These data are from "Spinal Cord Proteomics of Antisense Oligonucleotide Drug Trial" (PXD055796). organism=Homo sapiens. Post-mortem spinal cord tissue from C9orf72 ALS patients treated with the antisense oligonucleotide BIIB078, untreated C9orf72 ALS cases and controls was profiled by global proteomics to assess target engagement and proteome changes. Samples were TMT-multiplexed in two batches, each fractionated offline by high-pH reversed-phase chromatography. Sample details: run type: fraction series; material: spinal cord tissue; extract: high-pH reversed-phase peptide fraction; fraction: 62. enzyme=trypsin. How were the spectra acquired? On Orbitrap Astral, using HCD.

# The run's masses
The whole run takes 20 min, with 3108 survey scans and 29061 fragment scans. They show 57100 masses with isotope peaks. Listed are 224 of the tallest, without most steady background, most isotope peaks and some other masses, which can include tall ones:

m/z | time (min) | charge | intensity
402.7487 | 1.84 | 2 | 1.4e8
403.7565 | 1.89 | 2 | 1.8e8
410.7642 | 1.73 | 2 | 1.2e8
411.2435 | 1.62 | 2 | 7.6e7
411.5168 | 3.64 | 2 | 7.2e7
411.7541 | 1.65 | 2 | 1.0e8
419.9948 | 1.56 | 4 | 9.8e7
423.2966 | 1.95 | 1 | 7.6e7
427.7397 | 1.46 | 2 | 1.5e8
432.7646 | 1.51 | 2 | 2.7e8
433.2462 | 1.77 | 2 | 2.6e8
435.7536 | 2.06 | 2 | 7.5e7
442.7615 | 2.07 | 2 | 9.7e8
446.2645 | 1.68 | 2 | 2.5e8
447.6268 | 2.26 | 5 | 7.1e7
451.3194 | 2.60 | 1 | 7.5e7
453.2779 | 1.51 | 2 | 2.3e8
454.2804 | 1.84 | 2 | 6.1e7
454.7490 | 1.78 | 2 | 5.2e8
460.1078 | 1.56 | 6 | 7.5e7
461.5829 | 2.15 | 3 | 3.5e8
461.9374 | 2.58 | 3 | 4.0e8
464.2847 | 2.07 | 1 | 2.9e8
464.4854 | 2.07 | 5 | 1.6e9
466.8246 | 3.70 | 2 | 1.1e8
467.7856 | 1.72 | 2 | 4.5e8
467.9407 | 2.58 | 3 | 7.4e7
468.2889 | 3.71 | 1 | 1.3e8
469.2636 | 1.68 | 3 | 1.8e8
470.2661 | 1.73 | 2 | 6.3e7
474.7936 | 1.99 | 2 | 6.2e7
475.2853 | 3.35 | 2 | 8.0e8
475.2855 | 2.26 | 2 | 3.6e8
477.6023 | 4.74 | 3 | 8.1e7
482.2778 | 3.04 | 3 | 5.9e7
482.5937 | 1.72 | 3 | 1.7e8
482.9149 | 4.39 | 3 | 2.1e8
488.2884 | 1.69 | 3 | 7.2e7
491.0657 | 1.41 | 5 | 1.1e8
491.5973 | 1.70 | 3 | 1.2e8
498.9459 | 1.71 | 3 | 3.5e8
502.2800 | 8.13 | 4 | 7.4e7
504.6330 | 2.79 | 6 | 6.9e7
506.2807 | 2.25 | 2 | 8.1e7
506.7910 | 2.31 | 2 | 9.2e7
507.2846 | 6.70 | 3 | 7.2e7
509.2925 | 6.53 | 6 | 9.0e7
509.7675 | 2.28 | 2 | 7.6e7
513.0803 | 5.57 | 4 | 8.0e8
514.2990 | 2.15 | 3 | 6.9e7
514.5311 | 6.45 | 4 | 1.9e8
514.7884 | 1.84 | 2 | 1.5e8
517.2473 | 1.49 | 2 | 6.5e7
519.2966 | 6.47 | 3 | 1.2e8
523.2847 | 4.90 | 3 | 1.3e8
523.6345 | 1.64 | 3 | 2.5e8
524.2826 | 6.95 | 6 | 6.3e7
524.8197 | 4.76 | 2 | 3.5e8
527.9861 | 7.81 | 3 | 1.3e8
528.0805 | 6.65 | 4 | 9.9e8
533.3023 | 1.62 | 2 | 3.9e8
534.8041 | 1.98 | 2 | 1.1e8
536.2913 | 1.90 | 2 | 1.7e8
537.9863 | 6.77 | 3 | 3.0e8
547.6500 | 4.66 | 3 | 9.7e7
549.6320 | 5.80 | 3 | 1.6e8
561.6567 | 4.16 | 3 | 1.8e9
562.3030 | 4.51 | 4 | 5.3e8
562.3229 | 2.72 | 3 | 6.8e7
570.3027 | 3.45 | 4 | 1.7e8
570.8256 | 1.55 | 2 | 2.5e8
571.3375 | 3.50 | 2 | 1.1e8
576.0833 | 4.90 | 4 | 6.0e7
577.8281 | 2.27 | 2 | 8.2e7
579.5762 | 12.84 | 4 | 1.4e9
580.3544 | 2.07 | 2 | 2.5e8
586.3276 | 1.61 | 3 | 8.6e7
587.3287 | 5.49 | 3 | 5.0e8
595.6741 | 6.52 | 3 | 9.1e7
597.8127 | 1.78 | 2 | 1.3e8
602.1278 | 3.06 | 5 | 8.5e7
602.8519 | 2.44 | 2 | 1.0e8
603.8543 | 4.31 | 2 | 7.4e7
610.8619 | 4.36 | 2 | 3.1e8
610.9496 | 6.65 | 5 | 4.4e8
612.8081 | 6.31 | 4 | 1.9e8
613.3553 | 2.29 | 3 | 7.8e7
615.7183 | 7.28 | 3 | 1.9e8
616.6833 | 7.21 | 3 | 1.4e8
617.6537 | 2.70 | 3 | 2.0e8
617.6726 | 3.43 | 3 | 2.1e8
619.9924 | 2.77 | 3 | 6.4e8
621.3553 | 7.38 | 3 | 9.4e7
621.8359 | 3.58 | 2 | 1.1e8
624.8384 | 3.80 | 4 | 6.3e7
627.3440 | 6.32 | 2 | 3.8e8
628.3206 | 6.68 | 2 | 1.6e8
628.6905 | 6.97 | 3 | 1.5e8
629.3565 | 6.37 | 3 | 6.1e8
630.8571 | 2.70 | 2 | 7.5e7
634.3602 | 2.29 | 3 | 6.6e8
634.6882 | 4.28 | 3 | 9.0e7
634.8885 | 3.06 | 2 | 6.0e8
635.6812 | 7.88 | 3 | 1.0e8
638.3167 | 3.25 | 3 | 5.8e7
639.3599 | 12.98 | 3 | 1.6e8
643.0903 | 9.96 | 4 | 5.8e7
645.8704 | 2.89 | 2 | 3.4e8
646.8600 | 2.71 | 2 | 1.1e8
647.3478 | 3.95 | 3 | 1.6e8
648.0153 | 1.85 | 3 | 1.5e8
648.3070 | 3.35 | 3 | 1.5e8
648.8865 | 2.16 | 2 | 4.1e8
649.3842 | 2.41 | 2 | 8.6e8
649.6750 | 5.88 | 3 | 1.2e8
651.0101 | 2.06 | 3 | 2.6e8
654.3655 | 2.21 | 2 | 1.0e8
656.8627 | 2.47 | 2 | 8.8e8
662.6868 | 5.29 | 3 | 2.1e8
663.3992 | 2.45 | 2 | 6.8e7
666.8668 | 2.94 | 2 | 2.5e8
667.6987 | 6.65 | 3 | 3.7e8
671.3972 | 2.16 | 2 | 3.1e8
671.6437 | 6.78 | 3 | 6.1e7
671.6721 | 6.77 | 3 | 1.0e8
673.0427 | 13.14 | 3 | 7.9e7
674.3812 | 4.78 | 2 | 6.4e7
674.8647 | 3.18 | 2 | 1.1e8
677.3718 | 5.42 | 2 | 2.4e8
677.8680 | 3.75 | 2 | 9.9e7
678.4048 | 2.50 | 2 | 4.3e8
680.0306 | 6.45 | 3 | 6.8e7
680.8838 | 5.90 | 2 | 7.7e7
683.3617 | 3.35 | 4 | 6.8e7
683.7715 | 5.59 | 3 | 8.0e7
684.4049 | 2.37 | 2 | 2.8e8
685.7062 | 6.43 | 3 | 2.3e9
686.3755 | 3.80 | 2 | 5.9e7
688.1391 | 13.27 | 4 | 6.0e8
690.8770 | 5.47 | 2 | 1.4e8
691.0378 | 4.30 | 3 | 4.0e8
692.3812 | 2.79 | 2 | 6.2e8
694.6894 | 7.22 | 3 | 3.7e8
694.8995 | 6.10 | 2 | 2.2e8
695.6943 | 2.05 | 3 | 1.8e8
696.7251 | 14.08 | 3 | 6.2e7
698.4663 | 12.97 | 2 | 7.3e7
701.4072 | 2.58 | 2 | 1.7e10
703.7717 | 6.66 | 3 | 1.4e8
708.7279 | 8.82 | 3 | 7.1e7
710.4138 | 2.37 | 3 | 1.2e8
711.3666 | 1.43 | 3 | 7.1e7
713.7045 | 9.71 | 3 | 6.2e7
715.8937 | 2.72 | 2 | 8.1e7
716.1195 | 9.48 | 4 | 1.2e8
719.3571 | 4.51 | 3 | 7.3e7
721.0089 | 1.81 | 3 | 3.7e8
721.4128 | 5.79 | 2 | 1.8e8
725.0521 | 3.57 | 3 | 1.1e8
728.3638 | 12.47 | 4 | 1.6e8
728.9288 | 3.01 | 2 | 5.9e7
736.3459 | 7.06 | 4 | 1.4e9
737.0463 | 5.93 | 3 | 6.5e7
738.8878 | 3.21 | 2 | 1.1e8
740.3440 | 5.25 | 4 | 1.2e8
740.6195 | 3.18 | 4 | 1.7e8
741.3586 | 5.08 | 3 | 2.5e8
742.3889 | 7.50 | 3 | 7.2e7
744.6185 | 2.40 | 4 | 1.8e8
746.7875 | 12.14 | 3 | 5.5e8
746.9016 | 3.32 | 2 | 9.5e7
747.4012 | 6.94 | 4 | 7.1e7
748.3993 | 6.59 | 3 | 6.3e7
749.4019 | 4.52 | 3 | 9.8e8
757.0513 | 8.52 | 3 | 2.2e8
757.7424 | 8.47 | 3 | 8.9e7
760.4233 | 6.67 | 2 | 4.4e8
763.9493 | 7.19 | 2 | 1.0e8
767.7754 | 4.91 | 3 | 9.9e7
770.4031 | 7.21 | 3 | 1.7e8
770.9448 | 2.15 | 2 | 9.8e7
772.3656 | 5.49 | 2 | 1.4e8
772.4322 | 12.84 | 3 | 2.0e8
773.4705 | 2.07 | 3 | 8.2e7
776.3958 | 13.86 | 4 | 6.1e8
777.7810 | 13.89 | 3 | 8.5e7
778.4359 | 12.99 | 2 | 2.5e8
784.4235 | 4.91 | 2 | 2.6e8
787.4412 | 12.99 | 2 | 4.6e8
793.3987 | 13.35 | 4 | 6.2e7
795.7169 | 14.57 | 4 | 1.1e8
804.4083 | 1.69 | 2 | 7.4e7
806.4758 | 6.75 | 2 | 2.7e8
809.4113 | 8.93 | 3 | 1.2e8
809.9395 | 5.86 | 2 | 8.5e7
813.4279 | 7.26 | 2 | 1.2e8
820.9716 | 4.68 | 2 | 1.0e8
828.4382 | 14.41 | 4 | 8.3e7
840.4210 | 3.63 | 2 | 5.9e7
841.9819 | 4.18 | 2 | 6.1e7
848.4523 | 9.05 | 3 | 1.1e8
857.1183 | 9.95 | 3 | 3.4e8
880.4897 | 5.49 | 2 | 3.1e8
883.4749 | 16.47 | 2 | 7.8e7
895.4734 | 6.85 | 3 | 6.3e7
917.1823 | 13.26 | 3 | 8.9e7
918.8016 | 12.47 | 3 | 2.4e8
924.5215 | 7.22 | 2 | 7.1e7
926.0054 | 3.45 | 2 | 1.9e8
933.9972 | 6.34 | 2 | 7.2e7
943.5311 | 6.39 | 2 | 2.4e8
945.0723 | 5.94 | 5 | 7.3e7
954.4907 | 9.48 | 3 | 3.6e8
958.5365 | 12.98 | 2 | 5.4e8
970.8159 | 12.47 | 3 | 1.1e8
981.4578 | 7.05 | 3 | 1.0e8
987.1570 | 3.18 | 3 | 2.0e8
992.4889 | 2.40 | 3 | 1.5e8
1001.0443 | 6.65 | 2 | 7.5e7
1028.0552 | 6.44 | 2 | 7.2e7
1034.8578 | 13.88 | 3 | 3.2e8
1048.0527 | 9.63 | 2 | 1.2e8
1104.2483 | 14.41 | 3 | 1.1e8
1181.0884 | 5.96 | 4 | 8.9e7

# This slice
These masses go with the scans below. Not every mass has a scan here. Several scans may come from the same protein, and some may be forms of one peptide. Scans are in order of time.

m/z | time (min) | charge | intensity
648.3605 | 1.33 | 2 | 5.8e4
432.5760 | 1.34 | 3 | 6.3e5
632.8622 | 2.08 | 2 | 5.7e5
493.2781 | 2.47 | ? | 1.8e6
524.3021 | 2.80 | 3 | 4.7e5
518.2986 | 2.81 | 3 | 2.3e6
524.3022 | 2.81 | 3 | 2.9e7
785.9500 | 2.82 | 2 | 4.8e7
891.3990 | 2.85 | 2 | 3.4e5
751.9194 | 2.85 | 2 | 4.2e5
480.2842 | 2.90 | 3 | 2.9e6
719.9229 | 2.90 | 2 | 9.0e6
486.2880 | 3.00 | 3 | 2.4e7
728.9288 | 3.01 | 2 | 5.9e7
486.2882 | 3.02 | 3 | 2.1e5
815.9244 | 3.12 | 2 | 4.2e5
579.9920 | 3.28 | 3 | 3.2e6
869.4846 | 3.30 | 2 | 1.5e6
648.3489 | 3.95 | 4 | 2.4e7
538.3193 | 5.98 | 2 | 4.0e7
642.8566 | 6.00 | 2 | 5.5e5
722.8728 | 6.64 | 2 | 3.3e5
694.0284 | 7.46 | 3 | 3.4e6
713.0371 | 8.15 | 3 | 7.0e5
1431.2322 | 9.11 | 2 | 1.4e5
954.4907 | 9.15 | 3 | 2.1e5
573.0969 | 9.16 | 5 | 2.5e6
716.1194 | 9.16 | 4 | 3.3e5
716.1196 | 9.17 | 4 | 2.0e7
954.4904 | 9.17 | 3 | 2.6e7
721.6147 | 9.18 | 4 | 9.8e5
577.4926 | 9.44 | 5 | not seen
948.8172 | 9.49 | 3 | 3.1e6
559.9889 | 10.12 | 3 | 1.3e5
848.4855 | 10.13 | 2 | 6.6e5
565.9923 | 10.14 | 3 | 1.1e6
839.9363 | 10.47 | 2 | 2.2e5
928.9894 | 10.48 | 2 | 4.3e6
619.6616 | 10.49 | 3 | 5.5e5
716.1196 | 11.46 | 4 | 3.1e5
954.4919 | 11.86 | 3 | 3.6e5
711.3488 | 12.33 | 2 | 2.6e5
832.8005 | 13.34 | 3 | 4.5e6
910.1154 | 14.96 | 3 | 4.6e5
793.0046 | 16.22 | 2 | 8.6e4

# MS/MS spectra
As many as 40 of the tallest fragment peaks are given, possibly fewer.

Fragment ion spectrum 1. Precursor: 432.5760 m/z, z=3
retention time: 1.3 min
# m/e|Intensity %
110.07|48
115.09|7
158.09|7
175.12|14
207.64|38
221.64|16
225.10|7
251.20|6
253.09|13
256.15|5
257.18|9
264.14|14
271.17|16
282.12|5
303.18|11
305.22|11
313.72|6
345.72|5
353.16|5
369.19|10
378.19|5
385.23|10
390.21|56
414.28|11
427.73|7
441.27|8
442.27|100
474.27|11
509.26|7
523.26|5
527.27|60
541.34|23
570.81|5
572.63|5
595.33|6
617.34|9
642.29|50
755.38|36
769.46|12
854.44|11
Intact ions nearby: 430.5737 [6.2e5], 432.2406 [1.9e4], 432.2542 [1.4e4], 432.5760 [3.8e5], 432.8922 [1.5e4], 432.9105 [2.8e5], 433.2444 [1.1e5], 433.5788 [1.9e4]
Likeliest peptide: [TMTpro]-HVIDHSGAR
Chance of being right: 0.99
Protein: Tubulin-folding cofactor B (TBCB, Q99426)
Peaks accounted for:
- 110.07: immonium H
- 158.09: y1-NH3
- 175.12: y1
- 221.64: b1^2+
- 225.10: internal-HS
- 253.09: internal-DH
- 264.14: y5^2+
- 271.17: b2^2+
- 282.12: internal-HSG
- 305.22: whole tag
- 353.16: internal-HSGA
- 369.19: y7-H2O^2+
- 378.19: y7^2+
- 385.23: b4^2+
- 390.21: y4
- 414.28: a1
- 427.73: y8^2+
- 442.27: b1
- 509.26: y5-H2O
- 527.27: y5
- 541.34: b2
- 642.29: y6
- 755.38: y7
- 854.44: y8

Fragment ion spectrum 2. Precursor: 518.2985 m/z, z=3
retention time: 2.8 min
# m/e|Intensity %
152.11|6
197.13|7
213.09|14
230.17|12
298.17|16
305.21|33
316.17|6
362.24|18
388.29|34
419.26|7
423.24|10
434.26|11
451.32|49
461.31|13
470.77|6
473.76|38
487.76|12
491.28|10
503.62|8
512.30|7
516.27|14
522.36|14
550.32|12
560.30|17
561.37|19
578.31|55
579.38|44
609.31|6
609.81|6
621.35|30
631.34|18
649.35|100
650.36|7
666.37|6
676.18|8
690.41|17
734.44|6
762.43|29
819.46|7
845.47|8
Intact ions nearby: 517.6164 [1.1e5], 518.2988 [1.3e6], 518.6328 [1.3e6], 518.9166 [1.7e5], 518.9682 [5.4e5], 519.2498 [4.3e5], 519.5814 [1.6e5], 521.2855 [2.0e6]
Likeliest peptide: [TMTpro]-EGSALT[Dehydrated]EGAK[TMTpro]
Chance of being right: 0.70
Other contenders: [TMTpro]-EGSALTE[Dehydrated]GAK[TMTpro] (0.20)
The peaks do not settle the modification site.
Protein: Band 4.1-like protein 3 (EPB41L3, Q9Y2J2)
Peaks accounted for, assuming the first:
- 197.13: internal-LT[Dehydrated]
- 213.09: internal-T[Dehydrated]E
- 305.21: whole tag
- 434.26: b1
- 451.32: y1
- 491.28: b2
- 512.30: precursor-H2O^3+
- 522.36: y2
- 550.32: a3
- 560.30: b3-H2O
- 561.37: y3-H2O
- 578.31: b3
- 579.38: y3
- 621.35: a4
- 631.34: b4-H2O
- 649.35: b4
- 690.41: y4-H2O
- 734.44: a5
- 762.43: b5
- 845.47: b6

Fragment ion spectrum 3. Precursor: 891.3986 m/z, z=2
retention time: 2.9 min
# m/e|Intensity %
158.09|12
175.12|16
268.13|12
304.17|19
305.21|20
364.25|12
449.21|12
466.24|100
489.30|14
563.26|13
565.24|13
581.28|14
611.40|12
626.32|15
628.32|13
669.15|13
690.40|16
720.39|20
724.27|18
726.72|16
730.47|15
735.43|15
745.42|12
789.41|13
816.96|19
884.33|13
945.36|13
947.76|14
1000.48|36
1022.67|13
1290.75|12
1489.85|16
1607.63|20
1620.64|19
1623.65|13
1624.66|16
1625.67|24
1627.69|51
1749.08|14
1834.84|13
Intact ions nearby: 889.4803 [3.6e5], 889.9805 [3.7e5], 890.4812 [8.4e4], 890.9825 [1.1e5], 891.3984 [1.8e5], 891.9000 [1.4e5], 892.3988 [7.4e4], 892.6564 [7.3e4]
Likeliest peptide: [TMTpro]-PSGYTC[Carbamidomethyl]AC[Carbamidomethyl]DSGFR
Chance of being right: 0.85
Protein: Isoform 2 of Latent-transforming growth factor beta-binding protein 4 (LTBP4, Q8N2S1-2) (or a close relative)
Peaks accounted for:
- 158.09: y1-NH3
- 175.12: y1
- 304.17: y2-H2O
- 305.21: whole tag
- 449.21: y4-NH3
- 466.24: y4
- 489.30: b2
- 563.26: y5-H2O
- 581.28: y5
- 724.27: y6-NH3

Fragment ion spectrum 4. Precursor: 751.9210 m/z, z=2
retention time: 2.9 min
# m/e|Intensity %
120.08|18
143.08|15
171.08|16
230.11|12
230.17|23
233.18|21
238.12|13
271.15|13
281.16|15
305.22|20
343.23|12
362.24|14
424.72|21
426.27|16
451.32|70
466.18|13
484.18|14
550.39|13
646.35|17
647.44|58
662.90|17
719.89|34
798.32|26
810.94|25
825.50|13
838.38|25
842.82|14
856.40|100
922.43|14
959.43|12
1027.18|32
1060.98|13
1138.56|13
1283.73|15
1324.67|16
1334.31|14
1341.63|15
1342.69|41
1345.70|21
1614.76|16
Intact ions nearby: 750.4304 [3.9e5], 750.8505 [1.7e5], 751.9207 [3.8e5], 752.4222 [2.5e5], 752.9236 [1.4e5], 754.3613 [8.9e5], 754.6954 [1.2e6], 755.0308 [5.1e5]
Likeliest peptide: [TMTpro]-GYESDPVK[TMTpro]
Chance of being right: 0.98
Protein: DNA topoisomerase 2-beta (TOP2B, Q02880)
Peaks accounted for:
- 362.24: b1
- 451.32: y1
- 550.39: y2
- 647.44: y3
- 838.38: b5-H2O
- 856.40: b5

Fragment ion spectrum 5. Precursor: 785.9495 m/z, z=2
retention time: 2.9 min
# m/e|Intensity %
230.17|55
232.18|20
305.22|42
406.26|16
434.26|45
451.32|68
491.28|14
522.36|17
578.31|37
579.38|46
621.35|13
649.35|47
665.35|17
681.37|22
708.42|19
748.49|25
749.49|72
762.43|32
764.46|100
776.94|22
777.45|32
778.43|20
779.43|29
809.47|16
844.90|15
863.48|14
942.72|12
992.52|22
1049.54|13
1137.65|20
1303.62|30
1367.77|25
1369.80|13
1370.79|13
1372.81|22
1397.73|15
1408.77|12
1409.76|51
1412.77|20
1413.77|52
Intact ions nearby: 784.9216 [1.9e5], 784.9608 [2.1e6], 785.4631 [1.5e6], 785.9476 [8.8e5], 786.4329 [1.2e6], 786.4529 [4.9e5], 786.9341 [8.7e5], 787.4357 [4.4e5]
Likeliest peptide: [TMTpro]-EGSALTEGAK[TMTpro]
Chance of being right: 0.99
Protein: Band 4.1-like protein 3 (EPB41L3, Q9Y2J2)
Peaks accounted for:
- 305.22: whole tag
- 406.26: a1
- 434.26: b1
- 451.32: y1
- 491.28: b2
- 522.36: y2
- 578.31: b3
- 579.38: y3
- 621.35: a4
- 649.35: b4
- 708.42: y4
- 762.43: b5
- 776.94: precursor-H2O^2+
- 777.45: precursor-NH3^2+
- 809.47: y5
- 863.48: b6
- 992.52: b7
- 1049.54: b8
- 1137.65: y9

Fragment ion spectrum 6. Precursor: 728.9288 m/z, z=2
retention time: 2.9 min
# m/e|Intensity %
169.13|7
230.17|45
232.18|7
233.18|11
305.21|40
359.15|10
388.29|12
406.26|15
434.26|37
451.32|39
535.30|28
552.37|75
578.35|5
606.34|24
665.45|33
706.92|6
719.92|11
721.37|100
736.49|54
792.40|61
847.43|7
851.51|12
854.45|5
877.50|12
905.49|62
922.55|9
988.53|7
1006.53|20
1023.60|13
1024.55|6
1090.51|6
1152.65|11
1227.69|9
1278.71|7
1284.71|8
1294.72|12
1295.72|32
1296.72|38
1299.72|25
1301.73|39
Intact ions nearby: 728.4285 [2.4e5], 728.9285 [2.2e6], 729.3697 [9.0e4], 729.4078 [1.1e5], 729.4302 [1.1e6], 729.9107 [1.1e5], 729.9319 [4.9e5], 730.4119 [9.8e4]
Likeliest peptide: [TMTpro]-ETADAITK[TMTpro]
Chance of being right: 0.99
Protein: Receptor expression-enhancing protein 5 (REEP5, Q00765)
Peaks accounted for:
- 305.21: whole tag
- 359.15: internal-TADA
- 406.26: a1
- 434.26: b1
- 451.32: y1
- 535.30: b2
- 552.37: y2
- 578.35: a3
- 606.34: b3
- 665.45: y3
- 719.92: precursor-H2O^2+
- 721.37: b4
- 736.49: y4
- 792.40: b5
- 851.51: y5
- 877.50: a6
- 905.49: b6
- 922.55: y6
- 988.53: b7-H2O
- 1006.53: b7
- 1023.60: y7

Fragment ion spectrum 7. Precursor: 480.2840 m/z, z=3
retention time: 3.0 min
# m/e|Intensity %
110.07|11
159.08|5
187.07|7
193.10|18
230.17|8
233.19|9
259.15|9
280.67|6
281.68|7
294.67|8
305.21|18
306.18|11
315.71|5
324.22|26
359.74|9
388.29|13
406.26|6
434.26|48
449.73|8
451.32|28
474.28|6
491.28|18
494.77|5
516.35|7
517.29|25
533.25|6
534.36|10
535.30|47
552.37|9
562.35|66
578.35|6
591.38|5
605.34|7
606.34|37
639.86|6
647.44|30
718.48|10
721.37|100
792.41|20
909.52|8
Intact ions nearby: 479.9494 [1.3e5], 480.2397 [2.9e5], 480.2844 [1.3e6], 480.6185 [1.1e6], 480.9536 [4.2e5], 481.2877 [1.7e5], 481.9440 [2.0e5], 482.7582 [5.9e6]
Relative to scan 6, this peptide measures about 18.01 Da lighter. Shared peaks include that scan's b1, b2, b3, b4, b5 and y1. Moved by the same mass: that scan's y2 to 534.36, y3 to 647.44, y4 to 718.48.
Likeliest peptide: [TMTpro]-ETADAIT[Dehydrated]K[TMTpro]
Chance of being right: 0.85
Protein: Receptor expression-enhancing protein 5 (REEP5, Q00765)
Peaks accounted for:
- 159.08: internal-AD-CO
- 187.07: internal-AD
- 305.21: whole tag
- 315.71: y3-NH3^2+
- 324.22: y3^2+
- 359.74: y4^2+
- 406.26: a1
- 434.26: b1
- 451.32: y1
- 474.28: precursor-H2O^3+
- 516.35: y2-H2O
- 517.29: b2-H2O
- 534.36: y2
- 535.30: b2
- 578.35: a3
- 606.34: b3
- 647.44: y3
- 718.48: y4
- 721.37: b4
- 792.41: b5

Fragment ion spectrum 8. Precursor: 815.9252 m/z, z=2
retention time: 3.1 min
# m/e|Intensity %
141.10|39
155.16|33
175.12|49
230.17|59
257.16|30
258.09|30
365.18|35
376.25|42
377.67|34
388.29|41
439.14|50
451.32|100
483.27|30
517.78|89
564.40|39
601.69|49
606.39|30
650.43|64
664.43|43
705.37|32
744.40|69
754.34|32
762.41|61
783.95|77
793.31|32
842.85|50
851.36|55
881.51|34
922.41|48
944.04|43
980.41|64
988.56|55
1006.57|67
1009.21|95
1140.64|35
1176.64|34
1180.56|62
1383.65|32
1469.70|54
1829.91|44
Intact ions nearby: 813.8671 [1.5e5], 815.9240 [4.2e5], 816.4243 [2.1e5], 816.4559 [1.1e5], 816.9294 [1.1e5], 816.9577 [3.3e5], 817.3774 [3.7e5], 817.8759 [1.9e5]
Likeliest peptide: [TMTpro]-C[Carbamidomethyl]C[Carbamidomethyl]PEESLK[TMTpro]
Chance of being right: 0.99
Protein: Proteasome activator complex subunit 4 (PSME4, Q14997)
Peaks accounted for:
- 451.32: y1
- 564.40: y2
- 851.36: b4
- 980.41: b5
- 988.56: y6-H2O
- 1006.57: y6

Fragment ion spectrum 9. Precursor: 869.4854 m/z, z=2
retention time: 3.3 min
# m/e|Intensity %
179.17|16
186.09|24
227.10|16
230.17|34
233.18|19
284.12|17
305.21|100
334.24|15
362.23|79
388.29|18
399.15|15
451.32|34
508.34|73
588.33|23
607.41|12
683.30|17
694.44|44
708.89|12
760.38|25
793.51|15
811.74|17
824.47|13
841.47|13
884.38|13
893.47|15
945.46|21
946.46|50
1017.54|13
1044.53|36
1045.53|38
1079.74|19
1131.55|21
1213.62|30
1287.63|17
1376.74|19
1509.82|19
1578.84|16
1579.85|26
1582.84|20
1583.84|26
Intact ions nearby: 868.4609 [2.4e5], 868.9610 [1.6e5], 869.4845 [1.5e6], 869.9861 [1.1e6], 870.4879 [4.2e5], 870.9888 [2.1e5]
Likeliest peptide: [TMTpro]-GPEGDANVSVGK[TMTpro]
Chance of being right: 0.99
Protein: Sodium- and chloride-dependent glycine transporter 2 (SLC6A5, Q9Y345)
Peaks accounted for:
- 186.09: internal-AN
- 227.10: internal-PE
- 284.12: internal-PEG
- 305.21: whole tag
- 334.24: a1
- 362.23: b1
- 399.15: internal-PEGD
- 451.32: y1
- 508.34: y2
- 588.33: b3
- 607.41: y3
- 694.44: y4
- 760.38: b5
- 793.51: y5
- 945.46: b7
- 1044.53: b8
- 1045.53: b8 M+1
- 1131.55: b9
- 1213.62: b10-NH3
- 1287.63: b11
- 1376.74: y11

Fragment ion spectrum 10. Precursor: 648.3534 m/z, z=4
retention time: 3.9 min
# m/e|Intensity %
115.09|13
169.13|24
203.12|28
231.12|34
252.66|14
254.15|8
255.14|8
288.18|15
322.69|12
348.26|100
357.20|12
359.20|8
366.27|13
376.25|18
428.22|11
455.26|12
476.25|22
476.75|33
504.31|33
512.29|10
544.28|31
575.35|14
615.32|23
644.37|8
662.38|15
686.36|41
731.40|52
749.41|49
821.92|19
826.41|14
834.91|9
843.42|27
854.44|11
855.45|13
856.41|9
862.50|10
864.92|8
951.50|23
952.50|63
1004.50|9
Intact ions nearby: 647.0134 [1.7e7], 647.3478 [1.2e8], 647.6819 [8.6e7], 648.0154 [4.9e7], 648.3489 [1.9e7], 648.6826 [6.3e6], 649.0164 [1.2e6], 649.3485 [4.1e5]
Likeliest peptide: [TMTpro]-AQASSIPVGSRC[Carbamidomethyl]EVRAAGQSPR isolated at M+2
Chance of being right: 0.90
Protein: Tubulin-folding cofactor B (TBCB, Q99426)
Peaks accounted for:
- 254.15: internal-PVG
- 255.14: y2-NH3
- 348.26: a1
- 359.20: y3
- 376.25: b1
- 504.31: b2
- 544.28: y5
- 575.35: b3
- 615.32: y6
- 644.37: b4-H2O
- 662.38: b4
- 686.36: y7
- 731.40: b5-H2O
- 749.41: b5
- 862.50: b6

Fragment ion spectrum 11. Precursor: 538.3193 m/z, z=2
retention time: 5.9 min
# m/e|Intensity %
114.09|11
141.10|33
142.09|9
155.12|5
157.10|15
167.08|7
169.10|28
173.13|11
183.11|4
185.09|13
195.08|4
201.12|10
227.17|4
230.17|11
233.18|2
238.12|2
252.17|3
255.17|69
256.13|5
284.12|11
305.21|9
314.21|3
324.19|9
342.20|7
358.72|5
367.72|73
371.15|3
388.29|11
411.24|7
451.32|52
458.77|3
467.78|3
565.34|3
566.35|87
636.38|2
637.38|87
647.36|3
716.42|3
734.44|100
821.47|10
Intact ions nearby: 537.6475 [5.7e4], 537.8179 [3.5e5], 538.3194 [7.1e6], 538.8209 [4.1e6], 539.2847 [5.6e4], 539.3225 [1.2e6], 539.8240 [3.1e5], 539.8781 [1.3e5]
Likeliest peptide: [Acetyl]-VLSPADK[TMTpro]
Chance of being right: 0.99
Protein: Hemoglobin subunit alpha (HBA1, P69905) (or a close relative)
Peaks accounted for:
- 114.09: a1
- 141.10: internal-PA-CO
- 142.09: b1
- 157.10: internal-SP-CO
- 167.08: internal-SP-H2O
- 169.10: internal-PA
- 173.13: internal-LS-CO
- 183.11: internal-LS-H2O
- 185.09: internal-SP
- 201.12: internal-LS
- 227.17: a2
- 238.12: internal-SPA-H2O
- 255.17: b2
- 256.13: internal-SPA
- 284.12: internal-PAD
- 305.21: whole tag
- 314.21: a3
- 324.19: b3-H2O
- 342.20: b3
- 358.72: y4-H2O^2+
- 367.72: y4^2+
- 371.15: internal-SPAD
- 411.24: y5^2+
- 451.32: y1
- 458.77: y6-H2O^2+
- 467.78: y6^2+
- 566.35: y2
- 637.38: y3
- 716.42: y4-H2O
- 734.44: y4
- 821.47: y5

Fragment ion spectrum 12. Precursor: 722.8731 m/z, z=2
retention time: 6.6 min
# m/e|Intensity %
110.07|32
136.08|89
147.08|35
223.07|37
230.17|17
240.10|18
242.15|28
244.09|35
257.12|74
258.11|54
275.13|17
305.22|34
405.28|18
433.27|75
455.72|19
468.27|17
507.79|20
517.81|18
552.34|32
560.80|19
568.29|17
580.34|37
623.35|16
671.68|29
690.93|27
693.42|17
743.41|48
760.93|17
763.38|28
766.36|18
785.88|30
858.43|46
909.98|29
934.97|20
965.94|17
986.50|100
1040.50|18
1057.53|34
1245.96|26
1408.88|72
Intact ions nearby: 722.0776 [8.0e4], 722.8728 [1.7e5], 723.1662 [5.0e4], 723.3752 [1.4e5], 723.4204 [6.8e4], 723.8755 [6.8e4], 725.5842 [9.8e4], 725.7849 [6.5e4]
Likeliest peptide: [TMTpro]-QFYDQALQQ
Chance of being right: 0.99
Protein: CD81 antigen (CD81, P60033)
Peaks accounted for:
- 136.08: immonium Y
- 147.08: y1
- 242.15: internal-LQ
- 244.09: internal-DQ
- 257.12: y2-H2O
- 258.11: y2-NH3
- 275.13: y2
- 405.28: a1
- 433.27: b1
- 552.34: a2
- 580.34: b2
- 743.41: b3
- 858.43: b4
- 986.50: b5
- 1040.50: b6-NH3
- 1057.53: b6

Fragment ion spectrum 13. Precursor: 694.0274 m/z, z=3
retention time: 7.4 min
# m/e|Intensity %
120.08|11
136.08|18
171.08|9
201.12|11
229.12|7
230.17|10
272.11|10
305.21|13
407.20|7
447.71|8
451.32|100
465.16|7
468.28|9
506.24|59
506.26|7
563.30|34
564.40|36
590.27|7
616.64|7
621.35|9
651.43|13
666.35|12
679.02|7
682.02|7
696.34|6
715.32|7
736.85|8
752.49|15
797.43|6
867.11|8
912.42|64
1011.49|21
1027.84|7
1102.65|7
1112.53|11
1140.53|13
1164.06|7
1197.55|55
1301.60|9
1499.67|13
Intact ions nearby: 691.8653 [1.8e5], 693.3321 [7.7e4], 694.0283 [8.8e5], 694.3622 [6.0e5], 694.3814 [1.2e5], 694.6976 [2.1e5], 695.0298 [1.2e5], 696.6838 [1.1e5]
Likeliest peptide: [Acetyl]-SYGRPPPDVEGMTSLK[TMTpro]
Chance of being right: 0.99
Protein: Serine/arginine-rich splicing factor 2 (SRSF2, Q01130)
Peaks accounted for:
- 136.08: immonium Y
- 201.12: internal-SL
- 229.12: internal-VE
- 305.21: whole tag
- 447.71: b8-H2O^2+
- 451.32: y1
- 506.24: b4
- 564.40: y2
- 590.27: b11-H2O^2+
- 651.43: y3
- 715.32: b13^2+
- 752.49: y4
- 912.42: b8
- 1011.49: b9
- 1112.53: a10
- 1140.53: b10
- 1197.55: b11

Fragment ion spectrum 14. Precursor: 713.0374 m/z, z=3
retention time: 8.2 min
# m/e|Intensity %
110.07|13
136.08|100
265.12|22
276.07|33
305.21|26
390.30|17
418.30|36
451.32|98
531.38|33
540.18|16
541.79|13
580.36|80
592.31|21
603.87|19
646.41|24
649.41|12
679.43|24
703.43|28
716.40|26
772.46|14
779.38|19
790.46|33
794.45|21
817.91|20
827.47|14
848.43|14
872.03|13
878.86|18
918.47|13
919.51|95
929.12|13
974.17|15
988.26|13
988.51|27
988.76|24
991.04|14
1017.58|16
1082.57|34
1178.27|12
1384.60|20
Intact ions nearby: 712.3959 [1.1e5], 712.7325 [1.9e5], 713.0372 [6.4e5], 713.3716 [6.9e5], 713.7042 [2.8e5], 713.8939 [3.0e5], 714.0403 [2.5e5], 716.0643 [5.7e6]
Likeliest peptide: [TMTpro]-LLDGSEYTC[Carbamidomethyl]DVEK[TMTpro]
Chance of being right: 0.99
Protein: Band 4.1-like protein 3 (EPB41L3, Q9Y2J2)
Peaks accounted for:
- 136.08: immonium Y
- 265.12: internal-YT
- 276.07: internal-C[Carbamidomethyl]D
- 305.21: whole tag
- 390.30: a1
- 418.30: b1
- 451.32: y1
- 531.38: b2
- 540.18: internal-YTC[Carbamidomethyl]D
- 580.36: y2
- 646.41: b3
- 679.43: y3
- 703.43: b4
- 772.46: b5-H2O
- 790.46: b5
- 794.45: y4
- 919.51: b6
- 1082.57: b7

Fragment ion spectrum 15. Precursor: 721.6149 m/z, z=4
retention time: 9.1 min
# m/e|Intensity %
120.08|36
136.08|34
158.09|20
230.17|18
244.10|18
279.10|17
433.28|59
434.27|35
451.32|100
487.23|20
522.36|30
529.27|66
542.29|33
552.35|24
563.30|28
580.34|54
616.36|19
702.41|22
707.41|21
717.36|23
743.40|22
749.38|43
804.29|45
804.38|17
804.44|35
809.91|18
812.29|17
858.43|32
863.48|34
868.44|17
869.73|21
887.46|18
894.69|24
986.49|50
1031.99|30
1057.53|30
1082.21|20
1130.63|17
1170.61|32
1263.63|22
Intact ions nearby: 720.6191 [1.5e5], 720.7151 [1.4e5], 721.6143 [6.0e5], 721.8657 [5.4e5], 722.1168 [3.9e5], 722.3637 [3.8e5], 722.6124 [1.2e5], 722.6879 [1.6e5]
Likeliest peptide: [TMTpro]-QFYDQALQQAVVDDDANNAK[TMTpro], carrying a sodium ion in place of a proton (+21.982 Da) at an undetermined site
Chance of being right: 0.40
Protein: CD81 antigen (CD81, P60033), if the peptide is right
Peaks accounted for:
- 120.08: immonium F
- 136.08: immonium Y
- 279.10: internal-YD
- 433.28: b1
- 451.32: y1
- 522.36: y2
- 552.35: a2
- 580.34: b2
- 717.36: precursor-NH3^4+
- 743.40: b3
- 858.43: b4
- 986.49: b5
- 1057.53: b6
- 1170.61: b7

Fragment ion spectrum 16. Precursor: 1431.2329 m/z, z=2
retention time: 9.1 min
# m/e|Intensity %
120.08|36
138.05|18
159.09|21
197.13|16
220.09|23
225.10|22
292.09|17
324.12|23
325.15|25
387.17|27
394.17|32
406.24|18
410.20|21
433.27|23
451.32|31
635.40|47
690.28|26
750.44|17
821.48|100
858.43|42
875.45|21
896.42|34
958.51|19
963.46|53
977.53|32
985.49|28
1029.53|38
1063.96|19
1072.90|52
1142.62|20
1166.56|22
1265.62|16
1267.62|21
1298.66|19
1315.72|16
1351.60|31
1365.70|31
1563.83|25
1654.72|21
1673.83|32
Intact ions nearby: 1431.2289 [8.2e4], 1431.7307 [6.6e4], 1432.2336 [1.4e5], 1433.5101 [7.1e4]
Likeliest peptide: [TMTpro]-QFYDQALQQAVVDDDANNAK[TMTpro]
Chance of being right: 0.90
Protein: CD81 antigen (CD81, P60033)
Peaks accounted for:
- 120.08: immonium F
- 433.27: b1
- 451.32: y1
- 750.44: y4
- 821.48: y5
- 858.43: b4
- 1166.56: y8
- 1265.62: y9
- 1298.66: b8
- 1673.83: y13-H2O

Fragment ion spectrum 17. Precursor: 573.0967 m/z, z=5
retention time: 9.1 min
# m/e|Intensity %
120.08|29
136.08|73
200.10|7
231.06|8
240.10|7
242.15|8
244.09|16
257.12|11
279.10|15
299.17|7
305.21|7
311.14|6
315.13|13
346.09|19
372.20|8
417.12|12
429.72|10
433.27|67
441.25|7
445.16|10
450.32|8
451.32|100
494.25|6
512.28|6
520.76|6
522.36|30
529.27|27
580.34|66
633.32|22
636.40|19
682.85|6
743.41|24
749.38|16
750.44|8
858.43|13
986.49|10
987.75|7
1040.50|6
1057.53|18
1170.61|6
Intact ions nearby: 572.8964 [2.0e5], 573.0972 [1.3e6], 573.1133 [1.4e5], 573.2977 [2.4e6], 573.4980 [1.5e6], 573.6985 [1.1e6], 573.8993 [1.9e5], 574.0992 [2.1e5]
Same neutral mass as scan 16, in a different charge state and at about the same time. Shared peaks include scan 16's b1, b4, y1 and y4.
Likeliest peptide: [TMTpro]-QFYDQALQQAVVDDDANNAK[TMTpro]
Chance of being right: 0.99
Protein: CD81 antigen (CD81, P60033)
Peaks accounted for:
- 120.08: immonium F
- 136.08: immonium Y
- 200.10: internal-QA
- 231.06: internal-DD
- 242.15: internal-LQ
- 244.09: internal-DQ
- 257.12: internal-QQ
- 279.10: internal-YD
- 299.17: internal-QAV
- 305.21: whole tag
- 315.13: internal-DQA
- 346.09: internal-DDD
- 417.12: internal-DDDA
- 433.27: b1
- 441.25: internal-QALQ
- 445.16: internal-VDDD
- 451.32: y1
- 522.36: y2
- 580.34: b2
- 633.32: y9^2+
- 636.40: y3
- 682.85: y10^2+
- 743.41: b3
- 750.44: y4
- 858.43: b4
- 986.49: b5
- 1040.50: b6-NH3
- 1057.53: b6
- 1170.61: b7

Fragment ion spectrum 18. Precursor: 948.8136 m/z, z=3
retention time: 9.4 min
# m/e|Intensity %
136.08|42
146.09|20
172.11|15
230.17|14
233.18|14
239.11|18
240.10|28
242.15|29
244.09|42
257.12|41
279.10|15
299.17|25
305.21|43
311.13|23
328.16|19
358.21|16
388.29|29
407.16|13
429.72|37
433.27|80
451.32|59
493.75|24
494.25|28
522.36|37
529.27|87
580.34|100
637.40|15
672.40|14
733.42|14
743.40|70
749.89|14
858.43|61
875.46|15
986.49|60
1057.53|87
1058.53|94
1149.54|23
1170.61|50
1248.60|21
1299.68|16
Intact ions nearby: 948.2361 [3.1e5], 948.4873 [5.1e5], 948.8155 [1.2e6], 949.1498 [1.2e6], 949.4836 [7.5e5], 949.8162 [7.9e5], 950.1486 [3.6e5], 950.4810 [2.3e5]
Likeliest peptide: [TMTpro]-QFYDQALQQAVVDDDAN[Ammonia-loss]NAK[TMTpro]
Chance of being right: 0.35
Other contenders: [TMTpro]-QFYDQALQQAVVDDDANN[Ammonia-loss]AK[TMTpro] (0.35)
The peaks do not settle the modification site.
Protein: CD81 antigen (CD81, P60033), if the peptide is right
Peaks accounted for, assuming the first:
- 136.08: immonium Y
- 242.15: internal-LQ
- 244.09: internal-DQ
- 257.12: internal-QQ
- 279.10: internal-YD
- 299.17: internal-QAV
- 305.21: whole tag
- 328.16: internal-QQA
- 407.16: internal-YDQ
- 433.27: b1
- 451.32: y1
- 522.36: y2
- 580.34: b2
- 733.42: y4
- 743.40: b3
- 858.43: b4
- 986.49: b5
- 1057.53: b6
- 1058.53: b6 M+1
- 1149.54: y8
- 1170.61: b7
- 1248.60: y9

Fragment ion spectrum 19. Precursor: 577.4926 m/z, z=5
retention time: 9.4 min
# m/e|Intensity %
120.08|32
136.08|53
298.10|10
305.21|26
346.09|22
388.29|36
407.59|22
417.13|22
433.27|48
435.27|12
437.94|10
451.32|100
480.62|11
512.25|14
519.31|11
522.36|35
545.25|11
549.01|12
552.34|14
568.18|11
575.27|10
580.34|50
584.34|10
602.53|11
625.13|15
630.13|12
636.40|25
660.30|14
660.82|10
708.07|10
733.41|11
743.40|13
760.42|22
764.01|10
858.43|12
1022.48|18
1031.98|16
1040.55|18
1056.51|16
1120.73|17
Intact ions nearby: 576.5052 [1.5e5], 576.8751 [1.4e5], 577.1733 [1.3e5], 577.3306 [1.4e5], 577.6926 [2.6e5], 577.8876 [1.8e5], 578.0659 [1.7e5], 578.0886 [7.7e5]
Likeliest peptide: [TMTpro]-QFYDQALQQAVVDDDANNAK[TMTpro] and a sodium ion in place of a proton (+21.982 Da), position not fixed by the fragments
Chance of being right: 0.40
Protein: CD81 antigen (CD81, P60033), if the peptide is right
Peaks accounted for:
- 120.08: immonium F
- 136.08: immonium Y
- 305.21: whole tag
- 433.27: b1
- 451.32: y1
- 522.36: y2
- 552.34: a2
- 580.34: b2
- 636.40: y3
- 733.41: y4-NH3
- 743.40: b3
- 858.43: b4

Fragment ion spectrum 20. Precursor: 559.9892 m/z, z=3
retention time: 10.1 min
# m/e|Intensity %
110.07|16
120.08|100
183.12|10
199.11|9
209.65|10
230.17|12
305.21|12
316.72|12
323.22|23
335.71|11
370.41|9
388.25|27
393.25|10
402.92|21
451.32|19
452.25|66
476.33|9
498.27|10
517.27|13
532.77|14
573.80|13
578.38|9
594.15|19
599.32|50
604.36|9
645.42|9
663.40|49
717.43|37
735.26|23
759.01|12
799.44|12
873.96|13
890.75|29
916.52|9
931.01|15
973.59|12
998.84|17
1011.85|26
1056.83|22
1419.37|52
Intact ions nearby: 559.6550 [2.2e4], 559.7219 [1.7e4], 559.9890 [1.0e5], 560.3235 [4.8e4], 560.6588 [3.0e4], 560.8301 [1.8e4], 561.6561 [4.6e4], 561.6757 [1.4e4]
Likeliest peptide: [TMTpro]-M[Oxidation]FLSFPTT[Dehydrated]K[TMTpro]
Chance of being right: 0.40
Other contenders: [TMTpro]-M[Oxidation]FLSFPT[Dehydrated]TK[TMTpro] (0.40)
The peaks do not settle the modification site.
Protein: Hemoglobin subunit alpha (HBA1, P69905) (or a close relative)
Peaks accounted for, assuming the first:
- 120.08: immonium F
- 305.21: whole tag
- 451.32: y1
- 452.25: b1
- 599.32: b2
- 799.44: b4

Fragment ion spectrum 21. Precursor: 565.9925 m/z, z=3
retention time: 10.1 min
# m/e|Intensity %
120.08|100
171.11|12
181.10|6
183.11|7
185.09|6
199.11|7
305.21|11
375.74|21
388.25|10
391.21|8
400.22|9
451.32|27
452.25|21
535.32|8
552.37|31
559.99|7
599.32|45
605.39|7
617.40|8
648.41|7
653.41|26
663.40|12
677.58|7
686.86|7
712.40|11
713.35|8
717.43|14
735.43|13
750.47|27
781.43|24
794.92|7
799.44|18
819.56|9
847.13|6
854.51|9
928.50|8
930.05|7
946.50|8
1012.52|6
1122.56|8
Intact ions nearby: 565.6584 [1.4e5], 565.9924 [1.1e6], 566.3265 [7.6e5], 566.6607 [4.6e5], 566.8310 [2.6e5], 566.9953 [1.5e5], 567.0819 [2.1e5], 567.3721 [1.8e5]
Likeliest peptide: [TMTpro]-M[Oxidation]FLSFPTTK[TMTpro]
Chance of being right: 0.99
Protein: Hemoglobin subunit alpha (HBA1, P69905) (or a close relative)
Peaks accounted for:
- 120.08: immonium F
- 171.11: internal-PT-CO
- 181.10: internal-PT-H2O
- 199.11: internal-PT
- 305.21: whole tag
- 375.74: y4^2+
- 451.32: y1
- 452.25: b1
- 535.32: b2-CH4SO
- 552.37: y2
- 559.99: precursor-H2O^3+
- 599.32: b2
- 648.41: b3-CH4SO
- 653.41: y3
- 712.40: b3
- 735.43: b4-CH4SO
- 750.47: y4
- 781.43: b4-H2O
- 799.44: b4
- 928.50: b5-H2O
- 946.50: b5

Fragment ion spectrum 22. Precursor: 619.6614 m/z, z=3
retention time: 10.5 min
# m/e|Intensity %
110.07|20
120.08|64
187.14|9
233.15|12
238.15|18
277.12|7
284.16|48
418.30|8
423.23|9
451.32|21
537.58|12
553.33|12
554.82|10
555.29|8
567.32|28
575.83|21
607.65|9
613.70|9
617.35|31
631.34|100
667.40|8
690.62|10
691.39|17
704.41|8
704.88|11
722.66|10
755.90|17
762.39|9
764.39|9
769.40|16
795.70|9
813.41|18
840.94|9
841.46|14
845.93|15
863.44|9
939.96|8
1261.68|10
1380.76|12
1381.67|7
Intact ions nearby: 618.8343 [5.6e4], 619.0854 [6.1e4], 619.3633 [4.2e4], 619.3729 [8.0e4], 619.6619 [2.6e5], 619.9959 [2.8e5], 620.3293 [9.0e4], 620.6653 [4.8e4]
Likeliest peptide: [TMTpro]-IRPGEFEQFESTI
Chance of being right: 0.99
Protein: Band 4.1-like protein 3 (EPB41L3, Q9Y2J2)
Peaks accounted for:
- 120.08: immonium F
- 233.15: y2
- 418.30: b1
- 567.32: b7^2+
- 631.34: b8^2+
- 704.88: b9^2+
- 769.40: b10^2+
- 863.44: b12^2+
- 1261.68: b8

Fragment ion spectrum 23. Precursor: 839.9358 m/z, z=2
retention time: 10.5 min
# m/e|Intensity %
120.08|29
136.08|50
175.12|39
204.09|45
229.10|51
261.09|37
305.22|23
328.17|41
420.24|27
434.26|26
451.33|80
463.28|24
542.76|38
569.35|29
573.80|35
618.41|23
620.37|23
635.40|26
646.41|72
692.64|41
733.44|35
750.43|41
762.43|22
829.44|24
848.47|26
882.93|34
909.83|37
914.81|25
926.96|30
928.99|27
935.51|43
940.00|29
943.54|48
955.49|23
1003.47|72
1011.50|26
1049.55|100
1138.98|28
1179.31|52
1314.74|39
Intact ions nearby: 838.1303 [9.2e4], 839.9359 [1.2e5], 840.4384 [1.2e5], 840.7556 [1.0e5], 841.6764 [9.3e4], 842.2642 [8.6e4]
Likeliest peptide: [TMTpro]-DLISDSNPMVVAN
Chance of being right: 0.99
Protein: AP-1 complex subunit beta-1 (AP1B1, Q10567)
Peaks accounted for:
- 305.22: whole tag
- 328.17: internal-PMV
- 420.24: b1
- 618.41: a3
- 646.41: b3
- 733.44: b4
- 848.47: b5
- 935.51: b6
- 1049.55: b7

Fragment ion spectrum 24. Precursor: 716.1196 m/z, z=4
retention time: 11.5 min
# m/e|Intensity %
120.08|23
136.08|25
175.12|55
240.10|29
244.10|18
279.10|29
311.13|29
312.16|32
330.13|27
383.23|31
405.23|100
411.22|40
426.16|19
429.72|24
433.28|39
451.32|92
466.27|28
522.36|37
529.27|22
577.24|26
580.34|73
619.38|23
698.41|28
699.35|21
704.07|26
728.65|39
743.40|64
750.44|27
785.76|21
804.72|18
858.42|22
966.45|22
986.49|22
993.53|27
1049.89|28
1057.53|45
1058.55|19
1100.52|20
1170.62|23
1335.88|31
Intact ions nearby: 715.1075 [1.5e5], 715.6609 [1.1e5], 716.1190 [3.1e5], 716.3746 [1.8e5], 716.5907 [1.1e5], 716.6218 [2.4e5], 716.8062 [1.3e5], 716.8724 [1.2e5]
The same neutral mass as scan 16, in a different charge state, but 2 min later. Shared peaks include that scan's b1, b4, y1 and y4.
Likeliest peptide: [TMTpro]-QFYDQALQQAVVDDDANNAK[TMTpro]
Chance of being right: 0.99
Protein: CD81 antigen (CD81, P60033)
Peaks accounted for:
- 120.08: immonium F
- 136.08: immonium Y
- 279.10: internal-YD
- 330.13: internal-VDD
- 426.16: internal-FYD
- 433.28: b1
- 451.32: y1
- 522.36: y2
- 580.34: b2
- 619.38: y3-NH3
- 743.40: b3
- 750.44: y4
- 858.42: b4
- 986.49: b5
- 993.53: y16-H2O^2+
- 1057.53: b6
- 1170.62: b7

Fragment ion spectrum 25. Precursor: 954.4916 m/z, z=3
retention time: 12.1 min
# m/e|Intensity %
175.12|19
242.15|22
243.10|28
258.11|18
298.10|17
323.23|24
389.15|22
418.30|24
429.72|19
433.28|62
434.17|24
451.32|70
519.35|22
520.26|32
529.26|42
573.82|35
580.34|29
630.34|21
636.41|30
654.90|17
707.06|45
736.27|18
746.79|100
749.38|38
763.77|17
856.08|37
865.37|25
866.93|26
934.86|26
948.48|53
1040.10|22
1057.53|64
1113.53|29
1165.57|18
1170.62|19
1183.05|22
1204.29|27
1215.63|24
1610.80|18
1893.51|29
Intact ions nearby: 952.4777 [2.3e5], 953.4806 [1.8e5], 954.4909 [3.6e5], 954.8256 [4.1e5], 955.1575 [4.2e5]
Same neutral mass as scan 24, in a different charge state. The peaks in common include that scan's b1, b2, b6, b7 and y1.
Likeliest peptide: [TMTpro]-QFYDQALQQAVVDDDANNAK[TMTpro]
Chance of being right: 0.90
Protein: CD81 antigen (CD81, P60033)
Peaks accounted for:
- 433.28: b1
- 451.32: y1
- 580.34: b2
- 636.41: y3
- 948.48: precursor-H2O^3+
- 1057.53: b6
- 1170.62: b7

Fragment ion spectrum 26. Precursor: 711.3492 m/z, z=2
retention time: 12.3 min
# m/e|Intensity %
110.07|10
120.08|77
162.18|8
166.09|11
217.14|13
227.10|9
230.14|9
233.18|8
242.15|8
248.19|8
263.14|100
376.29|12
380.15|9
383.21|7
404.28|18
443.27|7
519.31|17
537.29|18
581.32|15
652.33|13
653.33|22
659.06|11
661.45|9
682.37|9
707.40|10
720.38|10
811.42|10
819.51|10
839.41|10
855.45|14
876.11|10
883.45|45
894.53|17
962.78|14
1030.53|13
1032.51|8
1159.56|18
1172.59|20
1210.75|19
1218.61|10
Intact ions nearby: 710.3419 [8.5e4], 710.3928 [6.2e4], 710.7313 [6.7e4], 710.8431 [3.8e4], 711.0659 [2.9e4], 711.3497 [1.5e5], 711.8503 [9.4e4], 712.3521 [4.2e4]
Likeliest peptide: [TMTpro]-VDYSGGFEPF
Chance of being right: 0.99
Protein: Double-strand break repair protein MRE11 (MRE11, P49959)
Peaks accounted for:
- 120.08: immonium F
- 166.09: y1
- 227.10: internal-EP
- 263.14: y2
- 376.29: a1
- 404.28: b1
- 519.31: b2
- 682.37: b3
- 883.45: b6
- 1030.53: b7
- 1159.56: b8

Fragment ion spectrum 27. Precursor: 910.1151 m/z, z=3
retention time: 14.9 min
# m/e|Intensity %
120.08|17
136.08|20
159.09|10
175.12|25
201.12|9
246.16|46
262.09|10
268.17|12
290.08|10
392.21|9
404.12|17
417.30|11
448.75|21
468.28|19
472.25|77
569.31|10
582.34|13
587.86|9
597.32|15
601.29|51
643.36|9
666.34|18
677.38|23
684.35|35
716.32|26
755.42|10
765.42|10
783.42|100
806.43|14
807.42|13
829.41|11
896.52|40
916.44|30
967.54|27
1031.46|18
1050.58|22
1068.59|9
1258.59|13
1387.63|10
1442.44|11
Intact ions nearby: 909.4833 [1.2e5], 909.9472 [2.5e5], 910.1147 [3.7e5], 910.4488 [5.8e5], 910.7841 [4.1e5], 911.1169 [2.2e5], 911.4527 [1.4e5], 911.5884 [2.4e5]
Likeliest peptide: [TMTpro]-YESVIATLC[Carbamidomethyl]ENLDSLDEPEAR
Chance of being right: 0.99
Protein: AP-1 complex subunit beta-1 (AP1B1, Q10567)
Peaks accounted for:
- 136.08: immonium Y
- 175.12: y1
- 201.12: internal-SL
- 246.16: y2
- 262.09: internal-C[Carbamidomethyl]E-CO
- 290.08: internal-C[Carbamidomethyl]E
- 404.12: internal-C[Carbamidomethyl]EN
- 468.28: b1
- 472.25: y4
- 597.32: b2
- 601.29: y5
- 666.34: b3-H2O
- 684.35: b3
- 716.32: y6
- 755.42: a4
- 765.42: b4-H2O
- 783.42: b4
- 829.41: y7
- 896.52: b5
- 916.44: y8
- 967.54: b6
- 1031.46: y9
- 1050.58: b7-H2O
- 1068.59: b7
- 1258.59: y11
- 1387.63: y12

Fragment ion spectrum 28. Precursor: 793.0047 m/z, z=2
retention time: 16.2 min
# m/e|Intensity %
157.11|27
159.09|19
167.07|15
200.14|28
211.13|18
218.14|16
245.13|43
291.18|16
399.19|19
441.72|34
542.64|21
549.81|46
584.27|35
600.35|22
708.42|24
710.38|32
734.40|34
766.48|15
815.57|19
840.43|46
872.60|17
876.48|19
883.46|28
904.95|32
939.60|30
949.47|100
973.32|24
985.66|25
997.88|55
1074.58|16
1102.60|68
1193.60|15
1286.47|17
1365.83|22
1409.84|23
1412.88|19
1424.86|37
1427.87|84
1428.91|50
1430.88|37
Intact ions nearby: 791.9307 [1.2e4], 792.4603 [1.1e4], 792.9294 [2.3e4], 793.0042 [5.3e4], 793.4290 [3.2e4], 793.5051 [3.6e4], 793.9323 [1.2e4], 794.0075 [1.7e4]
Likeliest peptide: [TMTpro]-ILDLLIPLTNR
Chance of being right: 0.60
Protein: Ankyrin repeat and SOCS box protein 3 (ASB3, Q9Y575), if the peptide is right
Peaks accounted for:
- 157.11: y1-H2O
- 600.35: y5
- 939.60: y8
- 985.66: b6

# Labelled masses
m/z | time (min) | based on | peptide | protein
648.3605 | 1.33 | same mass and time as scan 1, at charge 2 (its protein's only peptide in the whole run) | [TMTpro]-HVIDHSGAR | TBCB (rests on one peptide)
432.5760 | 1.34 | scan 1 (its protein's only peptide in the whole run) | [TMTpro]-HVIDHSGAR | TBCB (rests on one peptide)
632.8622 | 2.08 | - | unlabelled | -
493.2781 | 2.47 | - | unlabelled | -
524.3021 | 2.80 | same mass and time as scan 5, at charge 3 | [TMTpro]-EGSALTEGAK[TMTpro] | EPB41L3
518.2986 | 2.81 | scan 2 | [TMTpro]-EGSALT[Dehydrated]EGAK[TMTpro] (site uncertain) | EPB41L3
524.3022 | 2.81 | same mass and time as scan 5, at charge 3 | [TMTpro]-EGSALTEGAK[TMTpro] | EPB41L3
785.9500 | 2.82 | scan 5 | [TMTpro]-EGSALTEGAK[TMTpro] | EPB41L3
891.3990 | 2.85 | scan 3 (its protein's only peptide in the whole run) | [TMTpro]-PSGYTC[Carbamidomethyl]AC[Carbamidomethyl]DSGFR | LTBP4 (or a close relative) (rests on one peptide)
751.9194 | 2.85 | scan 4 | [TMTpro]-GYESDPVK[TMTpro] | TOP2B
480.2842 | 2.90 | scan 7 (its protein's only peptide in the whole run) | [TMTpro]-ETADAIT[Dehydrated]K[TMTpro] | REEP5 (rests on one peptide)
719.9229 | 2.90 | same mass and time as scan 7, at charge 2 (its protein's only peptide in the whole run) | [TMTpro]-ETADAIT[Dehydrated]K[TMTpro] | REEP5 (rests on one peptide)
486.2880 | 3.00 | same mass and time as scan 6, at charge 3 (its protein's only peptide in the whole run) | [TMTpro]-ETADAITK[TMTpro] | REEP5 (rests on one peptide)
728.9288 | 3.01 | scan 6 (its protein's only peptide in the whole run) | [TMTpro]-ETADAITK[TMTpro] | REEP5 (rests on one peptide)
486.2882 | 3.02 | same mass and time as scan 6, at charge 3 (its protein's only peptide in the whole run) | [TMTpro]-ETADAITK[TMTpro] | REEP5 (rests on one peptide)
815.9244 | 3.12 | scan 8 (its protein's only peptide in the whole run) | [TMTpro]-C[Carbamidomethyl]C[Carbamidomethyl]PEESLK[TMTpro] | PSME4 (rests on one peptide)
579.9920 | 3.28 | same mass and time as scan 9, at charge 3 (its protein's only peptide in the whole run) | [TMTpro]-GPEGDANVSVGK[TMTpro] | SLC6A5 (rests on one peptide)
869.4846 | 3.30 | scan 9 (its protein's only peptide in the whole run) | [TMTpro]-GPEGDANVSVGK[TMTpro] | SLC6A5 (rests on one peptide)
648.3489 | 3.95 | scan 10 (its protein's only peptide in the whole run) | [TMTpro]-AQASSIPVGSRC[Carbamidomethyl]EVRAAGQSPR isolated at M+2 | TBCB (rests on one peptide)
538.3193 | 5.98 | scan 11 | [Acetyl]-VLSPADK[TMTpro] | HBA1 (or a close relative)
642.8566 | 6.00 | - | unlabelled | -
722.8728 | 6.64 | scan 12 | [TMTpro]-QFYDQALQQ | CD81
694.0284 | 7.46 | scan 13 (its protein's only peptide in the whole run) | [Acetyl]-SYGRPPPDVEGMTSLK[TMTpro] | SRSF2 (rests on one peptide)
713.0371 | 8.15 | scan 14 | [TMTpro]-LLDGSEYTC[Carbamidomethyl]DVEK[TMTpro] | EPB41L3
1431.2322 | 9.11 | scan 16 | [TMTpro]-QFYDQALQQAVVDDDANNAK[TMTpro] | CD81
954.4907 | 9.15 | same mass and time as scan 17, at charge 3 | [TMTpro]-QFYDQALQQAVVDDDANNAK[TMTpro] | CD81
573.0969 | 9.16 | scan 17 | [TMTpro]-QFYDQALQQAVVDDDANNAK[TMTpro] | CD81
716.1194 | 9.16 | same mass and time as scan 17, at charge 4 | [TMTpro]-QFYDQALQQAVVDDDANNAK[TMTpro] | CD81
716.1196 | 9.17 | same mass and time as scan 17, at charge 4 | [TMTpro]-QFYDQALQQAVVDDDANNAK[TMTpro] | CD81
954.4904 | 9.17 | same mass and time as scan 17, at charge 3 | [TMTpro]-QFYDQALQQAVVDDDANNAK[TMTpro] | CD81
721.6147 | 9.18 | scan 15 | [TMTpro]-QFYDQALQQAVVDDDANNAK[TMTpro], carrying a sodium ion in place of a proton (+21.982 Da) at an undetermined site (only a guess) | CD81, if the peptide is right
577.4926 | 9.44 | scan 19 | [TMTpro]-QFYDQALQQAVVDDDANNAK[TMTpro] with a sodium ion in place of a proton (+21.982 Da) (unlocalised) (only a guess) | CD81, if the peptide is right
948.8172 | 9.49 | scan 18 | [TMTpro]-QFYDQALQQAVVDDDAN[Ammonia-loss]NAK[TMTpro] (only a guess) | CD81, if the peptide is right
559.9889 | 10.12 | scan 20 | [TMTpro]-M[Oxidation]FLSFPTT[Dehydrated]K[TMTpro] (site uncertain) | HBA1 (or a close relative)
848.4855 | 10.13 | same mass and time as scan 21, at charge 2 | [TMTpro]-M[Oxidation]FLSFPTTK[TMTpro] | HBA1 (or a close relative)
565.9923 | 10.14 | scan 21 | [TMTpro]-M[Oxidation]FLSFPTTK[TMTpro] | HBA1 (or a close relative)
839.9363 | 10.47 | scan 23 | [TMTpro]-DLISDSNPMVVAN | AP1B1
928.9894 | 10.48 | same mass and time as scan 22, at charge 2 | [TMTpro]-IRPGEFEQFESTI | EPB41L3
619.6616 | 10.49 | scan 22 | [TMTpro]-IRPGEFEQFESTI | EPB41L3
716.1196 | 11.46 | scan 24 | [TMTpro]-QFYDQALQQAVVDDDANNAK[TMTpro] | CD81
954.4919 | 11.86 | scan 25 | [TMTpro]-QFYDQALQQAVVDDDANNAK[TMTpro] | CD81
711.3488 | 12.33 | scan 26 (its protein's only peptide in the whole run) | [TMTpro]-VDYSGGFEPF | MRE11 (rests on one peptide)
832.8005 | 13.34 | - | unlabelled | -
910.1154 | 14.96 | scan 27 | [TMTpro]-YESVIATLC[Carbamidomethyl]ENLDSLDEPEAR | AP1B1
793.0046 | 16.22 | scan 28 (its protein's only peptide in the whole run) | [TMTpro]-ILDLLIPLTNR (uncertain) | ASB3, if the peptide is right (rests on one peptide)

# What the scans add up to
- Scans 1 and 10: 2 peptides of Tubulin-folding cofactor B (TBCB, Q99426). These scans cover residues 86-94 and 154-175 of its 244 residues.
- Scans 2, 5, 14 and 22: 3 peptides of Band 4.1-like protein 3 (EPB41L3, Q9Y2J2). These scans cover residues 116-128, 351-363 and 893-902 of its 1087 residues.
- Scans 11, 20 and 21: 2 peptides of Hemoglobin subunit alpha (HBA1, P69905). These scans cover residues 2-8 and 33-41 of its 142 residues.
- Scans 12, 16, 17, 24 and 25: 2 peptides of CD81 antigen (CD81, P60033). These scans cover residues 125-144 of its 236 residues. Scans 15, 18 and 19 may belong here too.
- Scans 23 and 27: 2 peptides of AP-1 complex subunit beta-1 (AP1B1, Q10567). These scans cover residues 167-179 and 425-445 of its 949 residues.